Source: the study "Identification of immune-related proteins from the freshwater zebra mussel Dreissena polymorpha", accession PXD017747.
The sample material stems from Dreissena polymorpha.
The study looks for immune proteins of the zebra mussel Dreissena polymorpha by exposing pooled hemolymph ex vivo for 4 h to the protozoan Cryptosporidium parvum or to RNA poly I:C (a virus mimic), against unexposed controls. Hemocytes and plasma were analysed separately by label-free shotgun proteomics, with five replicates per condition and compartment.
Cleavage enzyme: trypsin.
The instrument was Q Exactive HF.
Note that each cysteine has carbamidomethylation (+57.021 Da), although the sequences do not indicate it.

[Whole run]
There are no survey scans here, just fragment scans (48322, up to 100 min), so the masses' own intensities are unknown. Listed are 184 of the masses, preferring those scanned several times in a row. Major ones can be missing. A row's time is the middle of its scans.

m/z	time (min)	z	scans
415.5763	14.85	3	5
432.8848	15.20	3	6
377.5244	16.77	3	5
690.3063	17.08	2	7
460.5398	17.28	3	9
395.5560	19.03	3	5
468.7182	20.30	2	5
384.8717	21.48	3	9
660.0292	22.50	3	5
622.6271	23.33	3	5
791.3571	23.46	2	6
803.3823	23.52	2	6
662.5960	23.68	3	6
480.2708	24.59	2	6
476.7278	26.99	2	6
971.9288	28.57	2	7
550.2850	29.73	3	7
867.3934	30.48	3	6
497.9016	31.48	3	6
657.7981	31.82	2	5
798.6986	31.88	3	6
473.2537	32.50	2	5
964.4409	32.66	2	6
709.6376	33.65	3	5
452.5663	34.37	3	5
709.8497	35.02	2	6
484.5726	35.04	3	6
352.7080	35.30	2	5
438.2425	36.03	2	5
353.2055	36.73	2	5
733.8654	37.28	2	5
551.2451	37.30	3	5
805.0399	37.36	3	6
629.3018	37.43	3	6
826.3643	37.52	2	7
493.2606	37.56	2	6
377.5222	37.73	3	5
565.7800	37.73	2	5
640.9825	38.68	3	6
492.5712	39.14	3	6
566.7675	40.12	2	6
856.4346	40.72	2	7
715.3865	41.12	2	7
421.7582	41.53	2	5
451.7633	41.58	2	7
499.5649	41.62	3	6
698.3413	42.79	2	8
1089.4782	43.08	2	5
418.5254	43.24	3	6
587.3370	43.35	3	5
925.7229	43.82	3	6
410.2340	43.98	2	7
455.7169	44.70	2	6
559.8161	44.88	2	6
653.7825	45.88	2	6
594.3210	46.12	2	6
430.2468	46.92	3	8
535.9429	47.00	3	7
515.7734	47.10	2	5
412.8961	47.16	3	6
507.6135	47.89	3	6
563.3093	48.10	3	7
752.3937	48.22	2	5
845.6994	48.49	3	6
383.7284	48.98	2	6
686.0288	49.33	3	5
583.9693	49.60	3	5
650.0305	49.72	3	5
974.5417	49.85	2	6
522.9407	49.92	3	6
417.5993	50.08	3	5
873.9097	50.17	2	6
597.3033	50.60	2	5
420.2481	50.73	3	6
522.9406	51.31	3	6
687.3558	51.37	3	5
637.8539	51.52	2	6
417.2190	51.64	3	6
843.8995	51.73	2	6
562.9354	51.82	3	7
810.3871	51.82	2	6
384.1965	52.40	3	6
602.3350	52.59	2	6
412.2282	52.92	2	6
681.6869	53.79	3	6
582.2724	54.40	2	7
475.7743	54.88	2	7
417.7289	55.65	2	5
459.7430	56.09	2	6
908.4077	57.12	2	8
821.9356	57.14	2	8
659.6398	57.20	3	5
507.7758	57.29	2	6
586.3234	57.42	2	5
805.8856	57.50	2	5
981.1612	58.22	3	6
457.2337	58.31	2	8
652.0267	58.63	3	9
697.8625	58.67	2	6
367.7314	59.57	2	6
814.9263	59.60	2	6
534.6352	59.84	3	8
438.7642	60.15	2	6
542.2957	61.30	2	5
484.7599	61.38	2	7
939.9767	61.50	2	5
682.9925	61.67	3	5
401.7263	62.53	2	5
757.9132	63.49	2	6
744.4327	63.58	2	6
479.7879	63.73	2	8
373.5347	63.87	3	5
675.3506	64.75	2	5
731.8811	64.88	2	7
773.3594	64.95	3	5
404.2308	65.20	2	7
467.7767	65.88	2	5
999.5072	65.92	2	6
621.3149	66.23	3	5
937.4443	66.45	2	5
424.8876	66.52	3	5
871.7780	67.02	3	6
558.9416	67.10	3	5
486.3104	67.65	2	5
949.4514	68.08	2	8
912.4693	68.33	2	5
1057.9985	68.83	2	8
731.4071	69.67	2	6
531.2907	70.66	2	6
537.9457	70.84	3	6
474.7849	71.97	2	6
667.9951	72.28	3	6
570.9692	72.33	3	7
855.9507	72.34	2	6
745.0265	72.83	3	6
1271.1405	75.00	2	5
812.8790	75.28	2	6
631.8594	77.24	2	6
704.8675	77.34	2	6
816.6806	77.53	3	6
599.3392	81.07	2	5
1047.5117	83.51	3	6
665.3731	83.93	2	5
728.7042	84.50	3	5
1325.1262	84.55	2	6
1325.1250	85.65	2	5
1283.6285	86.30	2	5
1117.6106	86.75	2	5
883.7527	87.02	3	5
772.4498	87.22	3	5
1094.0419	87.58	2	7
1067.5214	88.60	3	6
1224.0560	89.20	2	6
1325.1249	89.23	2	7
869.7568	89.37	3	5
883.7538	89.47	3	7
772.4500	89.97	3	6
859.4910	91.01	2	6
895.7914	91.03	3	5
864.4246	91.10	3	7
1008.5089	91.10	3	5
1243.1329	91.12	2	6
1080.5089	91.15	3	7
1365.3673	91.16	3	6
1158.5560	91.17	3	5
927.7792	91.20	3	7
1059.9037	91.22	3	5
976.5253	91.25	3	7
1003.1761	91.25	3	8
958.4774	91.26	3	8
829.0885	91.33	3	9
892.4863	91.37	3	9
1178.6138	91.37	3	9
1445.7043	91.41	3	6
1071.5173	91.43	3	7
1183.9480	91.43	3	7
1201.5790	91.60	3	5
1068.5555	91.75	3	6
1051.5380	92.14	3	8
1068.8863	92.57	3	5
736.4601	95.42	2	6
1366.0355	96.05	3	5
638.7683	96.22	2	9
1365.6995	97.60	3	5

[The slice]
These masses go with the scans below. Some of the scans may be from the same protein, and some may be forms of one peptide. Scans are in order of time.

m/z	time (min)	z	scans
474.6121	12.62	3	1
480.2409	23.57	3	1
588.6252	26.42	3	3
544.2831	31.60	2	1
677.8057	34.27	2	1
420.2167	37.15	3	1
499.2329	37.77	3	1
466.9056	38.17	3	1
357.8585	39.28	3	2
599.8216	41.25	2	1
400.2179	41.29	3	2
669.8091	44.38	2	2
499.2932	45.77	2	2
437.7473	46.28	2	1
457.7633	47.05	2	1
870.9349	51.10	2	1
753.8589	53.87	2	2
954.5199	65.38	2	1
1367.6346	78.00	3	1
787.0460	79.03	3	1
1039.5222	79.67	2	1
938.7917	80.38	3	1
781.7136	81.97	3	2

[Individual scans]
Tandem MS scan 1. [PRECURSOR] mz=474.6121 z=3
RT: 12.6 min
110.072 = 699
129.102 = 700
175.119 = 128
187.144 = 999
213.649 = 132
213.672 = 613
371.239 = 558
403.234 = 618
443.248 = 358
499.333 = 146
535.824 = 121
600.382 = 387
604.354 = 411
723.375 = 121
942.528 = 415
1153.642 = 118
Interpreted peaks:
175.119: y1
371.239: y3
499.333: y4
600.382: y5
942.528: y8
535.824: y9^2+
604.354: y10^2+
403.234: y10^3+
723.375: b6
187.144: a2
110.072: imm(H)
Suggested sequence: TLHKDQVTKPVR
Probability correct: 99%

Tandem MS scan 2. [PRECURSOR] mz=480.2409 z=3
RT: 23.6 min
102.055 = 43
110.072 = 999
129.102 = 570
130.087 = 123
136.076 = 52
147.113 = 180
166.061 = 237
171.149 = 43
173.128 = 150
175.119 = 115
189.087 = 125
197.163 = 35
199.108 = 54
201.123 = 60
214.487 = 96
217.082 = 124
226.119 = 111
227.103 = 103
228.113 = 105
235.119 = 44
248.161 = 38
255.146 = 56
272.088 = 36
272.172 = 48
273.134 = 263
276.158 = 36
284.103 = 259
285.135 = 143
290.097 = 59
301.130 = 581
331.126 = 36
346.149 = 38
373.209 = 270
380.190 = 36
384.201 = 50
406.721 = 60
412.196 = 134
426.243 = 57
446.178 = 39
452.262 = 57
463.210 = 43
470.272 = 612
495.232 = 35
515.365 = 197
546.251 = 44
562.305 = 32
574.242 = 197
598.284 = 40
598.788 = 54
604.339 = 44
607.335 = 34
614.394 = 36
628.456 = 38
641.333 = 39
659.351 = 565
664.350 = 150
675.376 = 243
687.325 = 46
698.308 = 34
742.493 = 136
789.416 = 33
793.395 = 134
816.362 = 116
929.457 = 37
Interpreted peaks:
147.113: y1
276.158: y2
373.209: y3
446.178: b3
574.242: b4
687.325: b5
816.362: b6
929.457: b7
129.102: y1-H2O
130.087: y1-NH3
380.190: int ELH
102.055: imm(E)
110.072: imm(H)
Suggested sequence: CREQLELHPEK
Probability correct: 99%
Looks chimeric with: KLSSDLEGHPTPR, 3+, precursor 479.59. Ions: y1 175.119, y2 272.172, y4 470.272, y5 607.335, y6 664.350, y7 793.395

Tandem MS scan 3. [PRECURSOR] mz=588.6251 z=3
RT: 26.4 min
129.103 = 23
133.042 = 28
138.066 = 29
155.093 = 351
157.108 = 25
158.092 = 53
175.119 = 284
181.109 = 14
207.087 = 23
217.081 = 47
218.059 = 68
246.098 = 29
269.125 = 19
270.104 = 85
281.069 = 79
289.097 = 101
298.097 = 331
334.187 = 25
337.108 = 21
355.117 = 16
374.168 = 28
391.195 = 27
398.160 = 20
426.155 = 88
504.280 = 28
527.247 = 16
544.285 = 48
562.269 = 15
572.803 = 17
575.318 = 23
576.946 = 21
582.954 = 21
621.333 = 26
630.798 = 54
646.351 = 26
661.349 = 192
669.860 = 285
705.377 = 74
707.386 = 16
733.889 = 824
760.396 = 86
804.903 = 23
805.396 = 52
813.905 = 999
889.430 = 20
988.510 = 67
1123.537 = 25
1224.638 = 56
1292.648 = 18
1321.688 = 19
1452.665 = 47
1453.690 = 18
Interpreted peaks:
175.119: y1
391.195: y3
504.280: y4
575.318: y5
646.351: y6
760.396: y7
889.430: y8
988.510: y9
572.803: y10^2+
621.333: y11^2+
669.860: y12^2+
705.377: y13^2+
733.889: y14^2+
813.905: y15^2+
298.097: b2
355.117: b3
426.155: b4
630.798: b12^2+
157.108: y1-H2O
158.092: y1-NH3
374.168: y3-NH3
1224.638: y11-NH3
1321.688: y12-NH3
661.349: y12-NH3^2+
804.903: y15-H2O^2+
805.396: y15-NH3^2+
337.108: b3-H2O
270.104: a2
398.160: a4
582.954: parent-NH3^3+
217.081: int SE
218.059: int CG
289.097: int CGA
133.042: imm(C(cam))
Suggested sequence: HCGAPPRVENAALSER
Probability correct: 99%

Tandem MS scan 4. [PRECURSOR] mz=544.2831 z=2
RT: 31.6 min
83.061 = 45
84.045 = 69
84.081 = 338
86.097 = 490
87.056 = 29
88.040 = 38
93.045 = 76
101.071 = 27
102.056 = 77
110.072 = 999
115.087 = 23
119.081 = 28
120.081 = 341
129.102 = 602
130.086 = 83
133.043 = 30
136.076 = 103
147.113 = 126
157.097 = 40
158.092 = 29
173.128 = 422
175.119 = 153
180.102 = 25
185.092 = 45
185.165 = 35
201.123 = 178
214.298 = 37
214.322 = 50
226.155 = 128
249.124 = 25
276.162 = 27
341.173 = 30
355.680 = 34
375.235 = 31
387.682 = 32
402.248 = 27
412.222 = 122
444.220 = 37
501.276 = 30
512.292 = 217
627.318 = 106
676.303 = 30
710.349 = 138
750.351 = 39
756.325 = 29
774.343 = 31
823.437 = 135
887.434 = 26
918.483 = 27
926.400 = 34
Interpreted peaks:
175.119: y1
276.162: y2
375.235: y3
512.292: y4
627.318: y5
774.343: y6
387.682: y6^2+
887.434: y7
444.220: y7^2+
201.123: b2
158.092: y1-NH3
355.680: y6-CH4SO^2+
823.437: y7-CH4SO
412.222: y7-CH4SO^2+
173.128: a2
86.097: imm(L/I)
88.040: imm(D)
110.072: imm(H)
Suggested sequence: SLLM(ox)DHVTR
Probability correct: 99%

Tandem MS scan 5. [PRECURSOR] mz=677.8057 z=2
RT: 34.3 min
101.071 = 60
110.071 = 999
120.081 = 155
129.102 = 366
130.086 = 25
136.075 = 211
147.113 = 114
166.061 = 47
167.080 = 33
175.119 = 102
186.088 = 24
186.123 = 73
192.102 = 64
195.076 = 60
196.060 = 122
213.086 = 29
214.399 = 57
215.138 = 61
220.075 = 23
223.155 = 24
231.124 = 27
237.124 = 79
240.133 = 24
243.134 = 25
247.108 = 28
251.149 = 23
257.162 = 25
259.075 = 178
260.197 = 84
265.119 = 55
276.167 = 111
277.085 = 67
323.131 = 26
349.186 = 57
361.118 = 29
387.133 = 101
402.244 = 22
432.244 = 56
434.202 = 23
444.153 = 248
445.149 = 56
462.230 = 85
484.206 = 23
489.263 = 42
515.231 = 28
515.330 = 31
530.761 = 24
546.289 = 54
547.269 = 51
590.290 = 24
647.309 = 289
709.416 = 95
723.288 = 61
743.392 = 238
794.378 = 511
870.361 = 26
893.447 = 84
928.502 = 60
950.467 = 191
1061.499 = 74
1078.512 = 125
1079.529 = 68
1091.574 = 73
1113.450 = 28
Interpreted peaks: nothing assigned
Suggested sequence: unidentified

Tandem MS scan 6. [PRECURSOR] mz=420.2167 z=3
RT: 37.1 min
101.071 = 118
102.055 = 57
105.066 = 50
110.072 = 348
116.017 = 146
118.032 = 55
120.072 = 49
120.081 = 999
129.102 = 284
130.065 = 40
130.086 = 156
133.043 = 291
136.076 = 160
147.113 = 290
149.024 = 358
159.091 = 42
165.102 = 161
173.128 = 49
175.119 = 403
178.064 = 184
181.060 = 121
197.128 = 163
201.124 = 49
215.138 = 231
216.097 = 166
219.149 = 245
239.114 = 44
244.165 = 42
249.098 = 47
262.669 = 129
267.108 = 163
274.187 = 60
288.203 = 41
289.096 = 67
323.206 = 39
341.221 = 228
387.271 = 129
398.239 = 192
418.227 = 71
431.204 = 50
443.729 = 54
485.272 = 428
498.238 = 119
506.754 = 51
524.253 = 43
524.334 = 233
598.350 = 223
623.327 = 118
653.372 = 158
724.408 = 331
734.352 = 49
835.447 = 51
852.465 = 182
Interpreted peaks:
175.119: y1
274.187: y2
387.271: y3
524.334: y4
262.669: y4^2+
653.372: y5
724.408: y6
852.465: y7
506.754: y8^2+
835.447: y7-NH3
418.227: y7-NH3^2+
498.238: y8-NH3^2+
219.149: a2
239.114: int EH-CO
249.098: int EH-H2O
267.108: int EH
289.096: int CQ
101.071: imm(Q)
102.055: imm(E)
110.072: imm(H)
120.081: imm(F)
133.043: imm(C(cam))
Suggested sequence: VFCQAEHLVR
Probability correct: 99%

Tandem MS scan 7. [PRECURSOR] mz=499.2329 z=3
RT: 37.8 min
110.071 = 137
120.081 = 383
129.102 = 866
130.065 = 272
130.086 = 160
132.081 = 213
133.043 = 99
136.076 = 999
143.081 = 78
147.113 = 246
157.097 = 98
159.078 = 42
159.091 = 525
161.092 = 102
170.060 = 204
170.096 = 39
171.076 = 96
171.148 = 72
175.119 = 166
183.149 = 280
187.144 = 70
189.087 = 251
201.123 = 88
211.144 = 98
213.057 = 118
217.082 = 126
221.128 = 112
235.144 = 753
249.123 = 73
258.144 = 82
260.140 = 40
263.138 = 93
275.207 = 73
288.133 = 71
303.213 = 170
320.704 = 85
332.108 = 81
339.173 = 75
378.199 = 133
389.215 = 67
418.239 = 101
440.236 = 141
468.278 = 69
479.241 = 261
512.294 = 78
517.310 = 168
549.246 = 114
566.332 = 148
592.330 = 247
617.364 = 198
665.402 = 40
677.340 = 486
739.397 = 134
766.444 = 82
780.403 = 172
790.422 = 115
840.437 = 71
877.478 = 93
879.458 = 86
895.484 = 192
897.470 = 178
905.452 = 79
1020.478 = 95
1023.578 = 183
Interpreted peaks:
147.113: y1
303.213: y2
418.239: y3
517.310: y4
677.340: y5
339.173: y5^2+
790.422: y6
905.452: y7
1020.478: y8
288.133: b2
129.102: y1-H2O
130.086: y1-NH3
260.140: a2
332.108: int TDD
133.043: imm(C(cam))
159.091: imm(W)
Suggested sequence: WTSTDDICVDRK
Probability correct: 99%
Looks chimeric with: YVPLKETVSGFKK, 3+, precursor 499.29. Ions: b2 263.138, y2 275.207, y5 566.332, y6 665.402, y7 766.444, y8 895.484, y9 1023.578

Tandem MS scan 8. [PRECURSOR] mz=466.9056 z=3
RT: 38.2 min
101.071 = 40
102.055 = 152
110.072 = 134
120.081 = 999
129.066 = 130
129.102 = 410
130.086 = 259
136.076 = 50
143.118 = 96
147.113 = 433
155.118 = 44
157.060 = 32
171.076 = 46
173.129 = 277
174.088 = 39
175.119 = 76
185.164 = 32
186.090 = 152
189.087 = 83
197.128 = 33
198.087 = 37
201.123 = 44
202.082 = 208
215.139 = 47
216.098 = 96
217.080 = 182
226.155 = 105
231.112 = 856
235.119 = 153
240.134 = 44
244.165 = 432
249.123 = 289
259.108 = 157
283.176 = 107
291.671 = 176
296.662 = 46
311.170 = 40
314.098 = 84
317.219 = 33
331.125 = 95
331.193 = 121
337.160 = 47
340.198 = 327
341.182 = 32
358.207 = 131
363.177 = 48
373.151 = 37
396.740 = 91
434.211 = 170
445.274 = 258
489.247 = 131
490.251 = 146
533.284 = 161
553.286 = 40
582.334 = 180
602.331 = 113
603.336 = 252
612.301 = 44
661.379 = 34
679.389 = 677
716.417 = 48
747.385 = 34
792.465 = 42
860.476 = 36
Interpreted peaks:
147.113: y1
317.219: y3
445.274: y5
582.334: y6
291.671: y6^2+
679.389: y7
340.198: y7^2+
792.465: y8
396.740: y8^2+
129.102: y1-H2O
130.086: y1-NH3
553.286: y11-NH3^2+
259.108: b2-H2O
373.151: b3-H2O
102.055: a1
249.123: a2
101.071: int GA-CO
129.066: int GA
174.088: int NS-CO
189.087: int SE-CO
202.082: int NS
217.080: int SE
235.119: int PH
331.125: int NSE
337.160: int HGAA
363.177: int PHGA
434.211: int PHGAA
533.284: int PHGAAV
110.072: imm(H)
120.081: imm(F)
Suggested sequence: EFNSELPHGAAVK
Probability correct: 99%

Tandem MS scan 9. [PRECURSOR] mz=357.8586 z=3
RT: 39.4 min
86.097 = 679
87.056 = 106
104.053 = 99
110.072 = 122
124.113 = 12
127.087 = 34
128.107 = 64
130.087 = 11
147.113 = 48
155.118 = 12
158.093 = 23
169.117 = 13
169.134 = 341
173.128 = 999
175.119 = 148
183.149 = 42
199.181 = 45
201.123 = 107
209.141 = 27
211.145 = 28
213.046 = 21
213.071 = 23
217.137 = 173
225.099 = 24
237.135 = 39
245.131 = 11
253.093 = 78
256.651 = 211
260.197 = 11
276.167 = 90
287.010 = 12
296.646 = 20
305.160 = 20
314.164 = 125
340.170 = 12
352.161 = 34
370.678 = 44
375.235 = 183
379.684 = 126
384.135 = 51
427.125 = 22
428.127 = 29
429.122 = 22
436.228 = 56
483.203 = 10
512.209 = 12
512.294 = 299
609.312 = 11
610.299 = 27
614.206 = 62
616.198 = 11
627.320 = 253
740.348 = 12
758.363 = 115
Relative to scan 4, the neutral mass is about 16.00 Da lighter. Recurring here: scan 4's b2, y1, y2, y3, y4 and y5. Moved by the same mass, divided by the ion's charge: scan 4's y6 to 758.363, y6^2+ to 379.684, y7^2+ to 436.228.
Interpreted peaks:
175.119: y1
276.167: y2
375.235: y3
512.294: y4
256.651: y4^2+
627.320: y5
314.164: y5^2+
758.363: y6
379.684: y6^2+
436.228: y7^2+
201.123: b2
158.093: y1-NH3
609.312: y5-H2O
610.299: y5-NH3
305.160: y5-H2O^2+
740.348: y6-H2O
370.678: y6-H2O^2+
173.128: a2
209.141: int HV-CO
217.137: int LM-CO
225.099: int DH-CO
237.135: int HV
245.131: int LM
253.093: int DH
352.161: int DHV
384.135: int MDH
483.203: int MDHV
86.097: imm(L/I)
104.053: imm(M)
110.072: imm(H)
Suggested sequence: SLLMDHVTR
Probability correct: 99%

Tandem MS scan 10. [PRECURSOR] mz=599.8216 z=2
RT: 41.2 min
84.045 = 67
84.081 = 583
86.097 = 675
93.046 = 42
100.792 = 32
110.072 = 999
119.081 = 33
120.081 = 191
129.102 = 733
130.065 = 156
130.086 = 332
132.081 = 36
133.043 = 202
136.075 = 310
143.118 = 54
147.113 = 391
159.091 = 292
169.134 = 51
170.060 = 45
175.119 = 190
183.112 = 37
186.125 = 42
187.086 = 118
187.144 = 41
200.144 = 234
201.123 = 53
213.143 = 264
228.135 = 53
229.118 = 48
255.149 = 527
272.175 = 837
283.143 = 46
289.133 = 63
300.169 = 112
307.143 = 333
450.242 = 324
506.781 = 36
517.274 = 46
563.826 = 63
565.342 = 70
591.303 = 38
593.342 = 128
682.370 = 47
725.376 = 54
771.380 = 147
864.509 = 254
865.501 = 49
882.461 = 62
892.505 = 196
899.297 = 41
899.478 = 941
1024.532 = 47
Interpreted peaks:
147.113: y1
307.143: y2
517.274: y4
899.478: y7
450.242: y7^2+
506.781: y8^2+
300.169: b2
682.370: b5
892.505: b7
129.102: y1-H2O
130.086: y1-NH3
289.133: y2-H2O
882.461: y7-NH3
272.175: a2
864.509: a7
591.303: parent-NH3^2+
593.342: int PREPI
84.045: imm(E-H2O)
84.081: imm(K-NH3)
86.097: imm(L/I)
133.043: imm(C(cam))
159.091: imm(W)
Suggested sequence: WLPREPICK
Probability correct: 95%

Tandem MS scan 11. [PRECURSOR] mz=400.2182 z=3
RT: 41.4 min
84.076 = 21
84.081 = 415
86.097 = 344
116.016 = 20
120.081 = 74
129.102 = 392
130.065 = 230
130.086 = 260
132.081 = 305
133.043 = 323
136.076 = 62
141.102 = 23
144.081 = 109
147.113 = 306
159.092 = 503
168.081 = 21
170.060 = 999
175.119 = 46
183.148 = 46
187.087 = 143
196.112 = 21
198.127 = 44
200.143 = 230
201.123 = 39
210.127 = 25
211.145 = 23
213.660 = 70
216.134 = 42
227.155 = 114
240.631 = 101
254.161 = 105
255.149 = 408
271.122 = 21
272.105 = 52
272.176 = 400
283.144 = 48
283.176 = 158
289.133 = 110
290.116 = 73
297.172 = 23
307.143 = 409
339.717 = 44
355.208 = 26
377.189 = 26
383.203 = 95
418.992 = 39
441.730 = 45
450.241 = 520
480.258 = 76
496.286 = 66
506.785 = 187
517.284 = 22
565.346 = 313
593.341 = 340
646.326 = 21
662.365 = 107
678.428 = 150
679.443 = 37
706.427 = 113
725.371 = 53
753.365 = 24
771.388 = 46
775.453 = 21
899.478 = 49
Same neutral mass as scan 10, in a different charge state and at about the same time. The peaks in common include scan 10's y1, y2, y4, y7, y7^2+ and y8^2+.
Interpreted peaks:
147.113: y1
307.143: y2
517.284: y4
646.326: y5
899.478: y7
450.241: y7^2+
506.785: y8^2+
129.102: y1-H2O
130.086: y1-NH3
289.133: y2-H2O
290.116: y2-NH3
441.730: y7-NH3^2+
272.176: a2
383.203: int PRE
480.258: int PREP
496.286: int LPRE
593.341: int PREPI
84.081: imm(K-NH3)
86.097: imm(L/I)
133.043: imm(C(cam))
159.092: imm(W)
Suggested sequence: WLPREPICK
Probability correct: 99%

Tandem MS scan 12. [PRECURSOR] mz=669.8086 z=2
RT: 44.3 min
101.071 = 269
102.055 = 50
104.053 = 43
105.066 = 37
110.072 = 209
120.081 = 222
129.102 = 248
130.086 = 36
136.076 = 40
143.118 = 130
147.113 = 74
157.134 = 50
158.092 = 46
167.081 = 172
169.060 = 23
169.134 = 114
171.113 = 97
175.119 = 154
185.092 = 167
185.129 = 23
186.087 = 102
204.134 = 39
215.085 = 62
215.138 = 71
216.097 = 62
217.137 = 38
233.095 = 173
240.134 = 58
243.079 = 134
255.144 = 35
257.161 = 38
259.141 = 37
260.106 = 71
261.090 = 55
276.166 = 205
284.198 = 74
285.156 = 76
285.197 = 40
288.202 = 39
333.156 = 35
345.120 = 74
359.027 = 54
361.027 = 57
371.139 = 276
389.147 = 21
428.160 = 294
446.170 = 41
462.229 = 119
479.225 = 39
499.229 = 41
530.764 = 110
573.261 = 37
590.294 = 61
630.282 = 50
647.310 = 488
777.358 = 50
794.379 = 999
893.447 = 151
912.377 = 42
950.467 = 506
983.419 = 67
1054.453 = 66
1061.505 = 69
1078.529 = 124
Interpreted peaks: nothing assigned
Suggested sequence: no peptide assigned

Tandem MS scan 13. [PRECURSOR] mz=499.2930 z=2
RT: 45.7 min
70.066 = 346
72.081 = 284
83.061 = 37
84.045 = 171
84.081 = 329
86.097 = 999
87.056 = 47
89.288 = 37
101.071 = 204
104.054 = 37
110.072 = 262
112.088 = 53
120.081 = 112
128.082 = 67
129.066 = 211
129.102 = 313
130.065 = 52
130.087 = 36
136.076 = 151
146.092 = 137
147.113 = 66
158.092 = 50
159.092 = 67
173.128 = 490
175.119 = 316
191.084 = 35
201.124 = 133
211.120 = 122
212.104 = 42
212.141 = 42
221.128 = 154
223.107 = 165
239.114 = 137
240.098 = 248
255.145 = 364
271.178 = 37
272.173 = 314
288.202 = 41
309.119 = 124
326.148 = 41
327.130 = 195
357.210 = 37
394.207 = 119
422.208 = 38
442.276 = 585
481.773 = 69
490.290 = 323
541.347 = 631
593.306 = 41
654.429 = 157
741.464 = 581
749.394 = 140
Interpreted peaks:
175.119: y1
272.173: y2
442.276: y4
541.347: y5
271.178: y5^2+
654.429: y6
741.464: y7
158.092: y1-NH3
255.145: y2-NH3
239.114: b2-H2O
240.098: b2-NH3
326.148: b3-H2O
327.130: b3-NH3
101.071: a1
490.290: parent-H2O^2+
173.128: int SI-CO
201.124: int SI
70.066: imm(P)
72.081: imm(V)
84.045: imm(Q-NH3)
86.097: imm(L/I)
112.088: imm(R-NH3)
Suggested sequence: QQSIVGIPR
Probability correct: 99%

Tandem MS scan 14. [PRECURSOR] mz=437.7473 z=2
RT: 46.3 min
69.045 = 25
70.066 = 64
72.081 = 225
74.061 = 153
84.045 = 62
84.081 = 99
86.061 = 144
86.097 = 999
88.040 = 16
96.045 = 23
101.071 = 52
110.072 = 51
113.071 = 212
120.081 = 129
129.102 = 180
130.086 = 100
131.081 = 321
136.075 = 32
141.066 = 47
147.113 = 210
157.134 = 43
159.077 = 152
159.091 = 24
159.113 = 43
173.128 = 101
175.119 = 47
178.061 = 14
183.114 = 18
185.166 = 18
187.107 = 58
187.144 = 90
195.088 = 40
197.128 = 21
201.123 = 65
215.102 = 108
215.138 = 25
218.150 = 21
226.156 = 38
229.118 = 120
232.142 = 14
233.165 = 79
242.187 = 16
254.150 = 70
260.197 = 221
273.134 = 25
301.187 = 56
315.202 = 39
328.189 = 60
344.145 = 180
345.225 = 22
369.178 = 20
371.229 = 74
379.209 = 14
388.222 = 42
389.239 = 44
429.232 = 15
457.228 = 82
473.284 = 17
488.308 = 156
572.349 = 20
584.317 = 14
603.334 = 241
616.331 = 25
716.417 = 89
Interpreted peaks: nothing assigned
Suggested sequence: no confident match

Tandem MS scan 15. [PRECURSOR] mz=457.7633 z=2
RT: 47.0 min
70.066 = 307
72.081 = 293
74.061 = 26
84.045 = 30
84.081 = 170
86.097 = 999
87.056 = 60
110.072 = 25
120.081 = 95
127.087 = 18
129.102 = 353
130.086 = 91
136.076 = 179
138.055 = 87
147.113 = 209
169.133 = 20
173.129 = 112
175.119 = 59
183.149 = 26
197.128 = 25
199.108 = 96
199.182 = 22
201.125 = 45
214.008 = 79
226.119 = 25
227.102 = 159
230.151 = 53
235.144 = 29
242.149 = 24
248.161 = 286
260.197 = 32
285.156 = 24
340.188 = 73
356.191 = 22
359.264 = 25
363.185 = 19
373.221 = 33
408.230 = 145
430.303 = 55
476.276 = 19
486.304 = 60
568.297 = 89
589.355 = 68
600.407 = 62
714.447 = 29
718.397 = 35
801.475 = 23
Interpreted peaks:
147.113: y1
248.161: y2
363.185: y3
476.276: y4
589.355: y5
718.397: y6
408.230: y7^2+
197.128: b2
129.102: y1-H2O
130.086: y1-NH3
230.151: y2-H2O
169.133: a2
199.108: int PE-CO
227.102: int PE
340.188: int PEI
568.297: int PEILD
70.066: imm(P)
72.081: imm(V)
74.061: imm(T)
84.045: imm(E-H2O)
84.081: imm(K-NH3)
86.097: imm(L/I)
Suggested sequence: VPEILDTK
Probability correct: 99%

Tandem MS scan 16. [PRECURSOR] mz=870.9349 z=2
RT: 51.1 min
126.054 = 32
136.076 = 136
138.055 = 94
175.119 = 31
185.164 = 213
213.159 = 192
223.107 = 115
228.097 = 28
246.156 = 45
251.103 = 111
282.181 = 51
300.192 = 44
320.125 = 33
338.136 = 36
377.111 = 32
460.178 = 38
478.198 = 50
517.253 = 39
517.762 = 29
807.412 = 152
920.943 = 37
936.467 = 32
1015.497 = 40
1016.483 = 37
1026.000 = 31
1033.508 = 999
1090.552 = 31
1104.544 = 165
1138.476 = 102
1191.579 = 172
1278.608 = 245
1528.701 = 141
Interpreted peaks:
175.119: y1
246.156: y2
807.412: y7
1033.508: y9
517.253: y9^2+
1104.544: y10
1191.579: y11
1278.608: y12
1528.701: y14
213.159: b2
300.192: b3
1015.497: y9-H2O
1016.483: y9-NH3
282.181: b3-H2O
185.164: a2
223.107: int SY-CO
251.103: int SY
320.125: int SYS-H2O
338.136: int SYS
136.076: imm(Y)
Suggested sequence: LVSYSSAPEGFQTQAR
Probability correct: 99%

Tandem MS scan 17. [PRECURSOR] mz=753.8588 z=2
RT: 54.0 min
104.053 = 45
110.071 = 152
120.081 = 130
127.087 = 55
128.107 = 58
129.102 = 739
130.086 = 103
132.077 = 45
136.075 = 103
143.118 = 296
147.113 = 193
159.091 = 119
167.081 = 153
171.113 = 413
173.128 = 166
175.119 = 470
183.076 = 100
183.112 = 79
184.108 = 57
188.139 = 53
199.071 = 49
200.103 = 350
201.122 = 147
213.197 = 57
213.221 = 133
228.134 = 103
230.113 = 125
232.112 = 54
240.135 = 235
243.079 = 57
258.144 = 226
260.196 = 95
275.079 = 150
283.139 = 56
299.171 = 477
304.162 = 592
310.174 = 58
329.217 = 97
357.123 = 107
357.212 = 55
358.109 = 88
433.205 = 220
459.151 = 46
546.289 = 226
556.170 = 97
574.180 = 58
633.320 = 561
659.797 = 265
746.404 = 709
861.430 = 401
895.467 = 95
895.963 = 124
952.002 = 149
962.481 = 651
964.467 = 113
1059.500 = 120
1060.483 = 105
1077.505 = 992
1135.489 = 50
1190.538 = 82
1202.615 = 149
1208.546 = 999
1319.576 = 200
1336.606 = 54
Interpreted peaks:
175.119: y1
304.162: y2
433.205: y3
546.289: y4
633.320: y5
746.404: y6
861.430: y7
962.481: y8
1077.505: y9
1208.546: y10
1336.606: y11
171.113: b2
299.171: b3
1059.500: y9-H2O
1060.483: y9-NH3
1190.538: y10-H2O
1319.576: y11-NH3
659.797: y11-H2O^2+
143.118: a2
173.128: int LS-CO
183.112: int LS-H2O
200.103: int AQ
201.122: int LS
104.053: imm(M)
Suggested sequence: VAQMDTDLSIEER
Probability correct: 99%

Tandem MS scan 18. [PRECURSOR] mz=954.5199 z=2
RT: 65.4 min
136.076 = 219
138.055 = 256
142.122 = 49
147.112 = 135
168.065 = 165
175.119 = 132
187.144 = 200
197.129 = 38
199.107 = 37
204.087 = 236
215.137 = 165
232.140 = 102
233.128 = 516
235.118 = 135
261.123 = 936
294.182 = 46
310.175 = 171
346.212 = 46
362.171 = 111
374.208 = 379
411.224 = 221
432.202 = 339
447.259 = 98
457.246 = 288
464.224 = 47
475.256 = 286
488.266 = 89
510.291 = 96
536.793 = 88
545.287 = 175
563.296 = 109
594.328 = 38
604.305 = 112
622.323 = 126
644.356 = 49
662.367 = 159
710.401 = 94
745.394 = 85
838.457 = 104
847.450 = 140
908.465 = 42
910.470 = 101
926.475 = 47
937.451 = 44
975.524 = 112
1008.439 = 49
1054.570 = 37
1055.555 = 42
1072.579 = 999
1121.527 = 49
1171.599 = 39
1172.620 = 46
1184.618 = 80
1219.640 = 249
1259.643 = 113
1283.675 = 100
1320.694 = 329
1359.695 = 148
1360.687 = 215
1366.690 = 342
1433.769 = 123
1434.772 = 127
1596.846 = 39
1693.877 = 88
Interpreted peaks:
147.112: y1
310.175: y2
411.224: y3
510.291: y4
710.401: y6
838.457: y7
975.524: y8
488.266: y8^2+
1072.579: y9
536.793: y9^2+
1219.640: y10
1320.694: y11
1433.769: y12
1596.846: y13
1693.877: y14
847.450: y14^2+
215.137: b2
475.256: b4
1054.570: y9-H2O
1055.555: y9-NH3
197.129: b2-H2O
294.182: b3-H2O
457.246: b4-H2O
187.144: a2
447.259: a4
199.107: int TP
233.128: int PY-CO
235.118: int PH
261.123: int PY
362.171: int TPY
374.208: int PYI
464.224: int PHQT
563.296: int PHQTV
622.323: int PYITF
136.076: imm(Y)
1434.772: y12 isotope
Suggested sequence: ITPYITFPHQTVVTYK
Probability correct: 99%

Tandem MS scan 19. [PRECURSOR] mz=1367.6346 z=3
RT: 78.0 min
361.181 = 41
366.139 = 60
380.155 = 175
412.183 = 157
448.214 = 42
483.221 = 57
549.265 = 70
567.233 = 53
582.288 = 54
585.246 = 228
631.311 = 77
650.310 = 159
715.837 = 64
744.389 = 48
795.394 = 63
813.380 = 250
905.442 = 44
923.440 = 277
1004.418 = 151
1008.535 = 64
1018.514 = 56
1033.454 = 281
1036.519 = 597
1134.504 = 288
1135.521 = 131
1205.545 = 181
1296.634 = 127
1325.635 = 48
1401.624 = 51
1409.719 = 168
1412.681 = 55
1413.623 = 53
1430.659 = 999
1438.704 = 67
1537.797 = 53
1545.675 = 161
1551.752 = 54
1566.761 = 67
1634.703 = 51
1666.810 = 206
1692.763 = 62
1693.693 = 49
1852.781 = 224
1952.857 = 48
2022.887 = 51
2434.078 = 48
Interpreted peaks:
361.181: y3
448.214: y4
549.265: y5
650.310: y6
813.380: y7
1033.454: y9
1134.504: y10
1205.545: y11
1430.659: y13
715.837: y13^2+
1545.675: y14
1692.763: y15
1852.781: y16
2022.887: y18
2434.078: y22
585.246: b5
795.394: b7
923.440: b8
1036.519: b9
1296.634: b11
1409.719: b12
1537.797: b13
1666.810: b14
1413.623: y13-NH3
567.233: b5-H2O
905.442: b8-H2O
1018.514: b9-H2O
1008.535: a9
412.183: int EPQG
483.221: int QEPQ
582.288: int PQGEAV
631.311: int PYIQE
Suggested sequence: HMTSQPLQLPYIQEPQGEAVCFDPQATGYYTTSEGR with an M+1 precursor
Probability correct: 98%

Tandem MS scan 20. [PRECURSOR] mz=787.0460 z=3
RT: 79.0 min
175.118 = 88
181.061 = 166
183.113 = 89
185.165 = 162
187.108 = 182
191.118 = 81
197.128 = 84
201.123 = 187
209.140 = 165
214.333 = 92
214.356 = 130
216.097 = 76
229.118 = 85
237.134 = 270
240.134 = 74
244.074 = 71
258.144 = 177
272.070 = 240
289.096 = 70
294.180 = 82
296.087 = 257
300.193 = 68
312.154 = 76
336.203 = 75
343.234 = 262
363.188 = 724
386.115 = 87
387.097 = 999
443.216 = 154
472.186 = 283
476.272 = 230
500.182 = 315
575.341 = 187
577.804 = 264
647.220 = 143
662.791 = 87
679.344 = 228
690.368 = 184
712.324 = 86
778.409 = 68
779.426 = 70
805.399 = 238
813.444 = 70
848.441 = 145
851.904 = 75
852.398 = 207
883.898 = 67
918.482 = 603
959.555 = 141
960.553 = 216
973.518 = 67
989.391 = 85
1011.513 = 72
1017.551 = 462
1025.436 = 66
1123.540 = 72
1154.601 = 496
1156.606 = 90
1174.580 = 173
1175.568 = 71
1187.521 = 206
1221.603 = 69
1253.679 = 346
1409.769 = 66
Interpreted peaks:
363.188: y3
476.272: y4
575.341: y5
690.368: y6
805.399: y7
918.482: y8
1017.551: y9
1154.601: y10
577.804: y10^2+
1253.679: y11
1409.769: y13
848.441: y16^2+
289.096: b2
258.144: y2-H2O
272.070: b2-NH3
386.115: b3-H2O
387.097: b3-NH3
500.182: b4-NH3
647.220: b5-NH3
989.391: b9-H2O
1187.521: b11-H2O
662.791: b12-H2O^2+
712.324: b13-H2O^2+
883.898: b16-H2O^2+
183.113: int IS-H2O
201.123: int IS
209.140: int VH-CO
216.097: int TN
229.118: int DL
237.134: int VH
300.193: int VIS
336.203: int VVH
443.216: int VIDD
Suggested sequence: QCDLM(ox)ATNGVVHVIDDVISEK
Probability correct: 99%

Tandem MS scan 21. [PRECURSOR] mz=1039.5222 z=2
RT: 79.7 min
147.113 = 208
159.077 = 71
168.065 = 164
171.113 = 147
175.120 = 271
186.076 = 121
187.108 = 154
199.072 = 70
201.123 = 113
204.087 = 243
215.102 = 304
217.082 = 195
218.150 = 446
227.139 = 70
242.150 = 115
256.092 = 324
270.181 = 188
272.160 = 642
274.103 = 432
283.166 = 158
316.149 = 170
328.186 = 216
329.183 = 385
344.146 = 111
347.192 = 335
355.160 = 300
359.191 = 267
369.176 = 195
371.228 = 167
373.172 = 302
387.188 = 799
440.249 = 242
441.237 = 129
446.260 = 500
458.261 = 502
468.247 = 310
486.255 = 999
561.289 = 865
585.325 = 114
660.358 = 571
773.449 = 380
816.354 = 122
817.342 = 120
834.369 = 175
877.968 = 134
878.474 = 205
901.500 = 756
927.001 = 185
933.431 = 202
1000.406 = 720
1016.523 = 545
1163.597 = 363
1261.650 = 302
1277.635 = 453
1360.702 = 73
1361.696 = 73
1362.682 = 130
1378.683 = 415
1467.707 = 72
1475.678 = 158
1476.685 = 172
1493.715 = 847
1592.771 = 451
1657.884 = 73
Interpreted peaks:
147.113: y1
218.150: y2
347.192: y3
446.260: y4
561.289: y5
660.358: y6
773.449: y7
901.500: y9
1016.523: y10
1163.597: y11
1277.635: y12
1378.683: y13
1493.715: y14
1592.771: y15
215.102: b2
316.149: b3
373.172: b4
486.255: b5
585.325: b6
201.123: y2-NH3
329.183: y3-H2O
1476.685: y14-NH3
355.160: b4-H2O
468.247: b5-H2O
187.108: a2
458.261: a5
159.077: int TG
171.113: int GL
199.072: int DT-H2O
217.082: int DT
242.150: int GAL
256.092: int DTG-H2O
270.181: int GLV
272.160: int TGL
274.103: int DTG
328.186: int LVD
344.146: int DVE
371.228: int TGLV
387.188: int DTGL
Suggested sequence: VDTGLVDTNFDGALVDVEAK
Probability correct: 75%

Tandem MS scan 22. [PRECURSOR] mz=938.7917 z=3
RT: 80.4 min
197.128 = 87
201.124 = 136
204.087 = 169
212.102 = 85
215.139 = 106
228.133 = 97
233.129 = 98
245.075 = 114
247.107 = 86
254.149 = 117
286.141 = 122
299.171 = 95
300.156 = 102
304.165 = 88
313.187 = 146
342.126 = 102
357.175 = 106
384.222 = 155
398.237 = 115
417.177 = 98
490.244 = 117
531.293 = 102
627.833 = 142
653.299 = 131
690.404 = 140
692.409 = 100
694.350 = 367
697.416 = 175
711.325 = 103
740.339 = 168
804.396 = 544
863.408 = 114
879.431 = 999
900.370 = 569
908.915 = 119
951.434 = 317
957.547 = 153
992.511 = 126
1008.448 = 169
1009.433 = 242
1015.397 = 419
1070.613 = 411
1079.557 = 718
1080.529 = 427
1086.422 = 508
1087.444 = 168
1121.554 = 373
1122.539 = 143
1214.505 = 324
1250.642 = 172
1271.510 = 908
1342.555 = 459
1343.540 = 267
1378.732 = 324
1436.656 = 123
Interpreted peaks:
304.165: y2
490.244: y3
653.299: y4
740.339: y5
900.370: y6
1015.397: y7
1086.422: y8
1214.505: y10
1271.510: y11
1342.555: y12
697.416: b6
957.547: b8
1070.613: b9
Suggested sequence: KVIEINPYLLGTMAGGAADCSYWER
Probability correct: 99%

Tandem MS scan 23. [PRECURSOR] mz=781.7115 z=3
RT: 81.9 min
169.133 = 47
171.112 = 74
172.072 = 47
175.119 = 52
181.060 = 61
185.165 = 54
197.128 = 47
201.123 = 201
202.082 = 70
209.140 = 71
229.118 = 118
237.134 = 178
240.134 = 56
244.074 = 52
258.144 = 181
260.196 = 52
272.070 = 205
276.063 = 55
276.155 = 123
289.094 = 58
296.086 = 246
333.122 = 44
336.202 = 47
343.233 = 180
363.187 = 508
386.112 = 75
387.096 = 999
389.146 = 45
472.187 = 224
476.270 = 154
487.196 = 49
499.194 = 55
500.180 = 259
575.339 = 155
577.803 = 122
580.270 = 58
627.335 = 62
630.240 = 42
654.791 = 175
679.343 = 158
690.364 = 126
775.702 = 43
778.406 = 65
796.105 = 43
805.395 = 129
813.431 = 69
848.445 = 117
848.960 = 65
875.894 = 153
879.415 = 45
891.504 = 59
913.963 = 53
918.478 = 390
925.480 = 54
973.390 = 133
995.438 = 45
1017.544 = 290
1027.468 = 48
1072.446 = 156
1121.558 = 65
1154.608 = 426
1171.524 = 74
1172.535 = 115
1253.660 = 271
Compared with scan 20, the neutral mass is about 16.00 Da lighter. The peaks in common include that scan's y6, y7, y8, y9, y10, y10^2+, y11 and y16^2+.
Interpreted peaks:
276.155: y2
363.187: y3
476.270: y4
575.339: y5
690.364: y6
805.395: y7
918.478: y8
1017.544: y9
1154.608: y10
577.803: y10^2+
1253.660: y11
627.335: y11^2+
848.445: y16^2+
913.963: y17^2+
289.094: b2
258.144: y2-H2O
272.070: b2-NH3
386.112: b3-H2O
387.096: b3-NH3
499.194: b4-H2O
500.180: b4-NH3
630.240: b5-H2O
973.390: b9-H2O
1072.446: b10-H2O
1171.524: b11-H2O
654.791: b12-H2O^2+
875.894: b16-H2O^2+
775.702: parent-H2O^3+
172.072: int NG
201.123: int IS
209.140: int VH-CO
229.118: int DL
237.134: int VH
276.063: int CD
336.202: int VVH
389.146: int CDL
Suggested sequence: QCDLMATNGVVHVIDDVISEK
Probability correct: 90%

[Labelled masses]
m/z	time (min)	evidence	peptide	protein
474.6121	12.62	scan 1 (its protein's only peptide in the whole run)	TLHKDQVTKPVR	Mitochondria-eating protein C-terminal domain-containing protein (A0A9D4QHR6) (rests on one peptide)
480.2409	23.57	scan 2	CREQLELHPEK	Uncharacterized protein (A0A9D4I9E0)
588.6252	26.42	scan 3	HCGAPPRVENAALSER	Sushi domain-containing protein (A0A9D4FFV8)
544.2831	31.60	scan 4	SLLM(ox)DHVTR	FAS1 domain-containing protein (A0A9D3YET0)
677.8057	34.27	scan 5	unknown	-
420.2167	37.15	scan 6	VFCQAEHLVR	Uncharacterized protein (A0A9D4I9E0)
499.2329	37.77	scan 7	WTSTDDICVDRK	Sushi domain-containing protein (A0A9D4FFV8)
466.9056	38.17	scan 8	EFNSELPHGAAVK	Sushi domain-containing protein (A0A9D4FFV8)
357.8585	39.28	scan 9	SLLMDHVTR	FAS1 domain-containing protein (A0A9D3YET0)
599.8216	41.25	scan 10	WLPREPICK	Sushi domain-containing protein (A0A9D4FFV8)
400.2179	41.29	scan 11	WLPREPICK	Sushi domain-containing protein (A0A9D4FFV8)
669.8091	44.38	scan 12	unknown	-
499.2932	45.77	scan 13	QQSIVGIPR	Enoyl reductase (ER) domain-containing protein (A0A9D4S1U4)
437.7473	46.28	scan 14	unknown	-
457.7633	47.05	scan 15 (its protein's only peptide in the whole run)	VPEILDTK	Inositol-1-monophosphatase (A0A9D4IDH3) (rests on one peptide)
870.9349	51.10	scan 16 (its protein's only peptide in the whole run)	LVSYSSAPEGFQTQAR	Uncharacterized protein (A0A9D4MIY7) (rests on one peptide)
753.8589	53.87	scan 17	VAQMDTDLSIEER	14-3-3 protein epsilon (A0A9D4NB14)
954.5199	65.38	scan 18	ITPYITFPHQTVVTYK	a variant or close relative of Sushi domain-containing protein (A0A9D4FFV8)
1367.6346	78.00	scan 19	HMTSQPLQLPYIQEPQGEAVCFDPQATGYYTTSEGR with an M+1 precursor	Uncharacterized protein (A0A9D4LBL9)
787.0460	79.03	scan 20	QCDLM(ox)ATNGVVHVIDDVISEK	FAS1 domain-containing protein (A0A9D3YET0)
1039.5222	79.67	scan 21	VDTGLVDTNFDGALVDVEAK (uncertain)	-
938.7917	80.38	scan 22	KVIEINPYLLGTMAGGAADCSYWER	Proteasome subunit beta (A0A9D4DZV2)
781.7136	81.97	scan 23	QCDLMATNGVVHVIDDVISEK	FAS1 domain-containing protein (A0A9D3YET0)

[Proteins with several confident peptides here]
- Scans 2 and 6: 2 peptides of Uncharacterized protein (DPMN_189342, A0A9D4I9E0). These scans cover residues 170-180 and 692-701 of its 770 residues.
- Scans 3, 7, 8, 10, 11 and 18: 5 peptides of Sushi domain-containing protein (DPMN_150157, A0A9D4FFV8) or of its close relatives.
- Scans 4, 9, 20 and 23: 2 peptides of FAS1 domain-containing protein (DPMN_084567, A0A9D3YET0). These scans cover residues 701-709 and 755-775 of its 794 residues.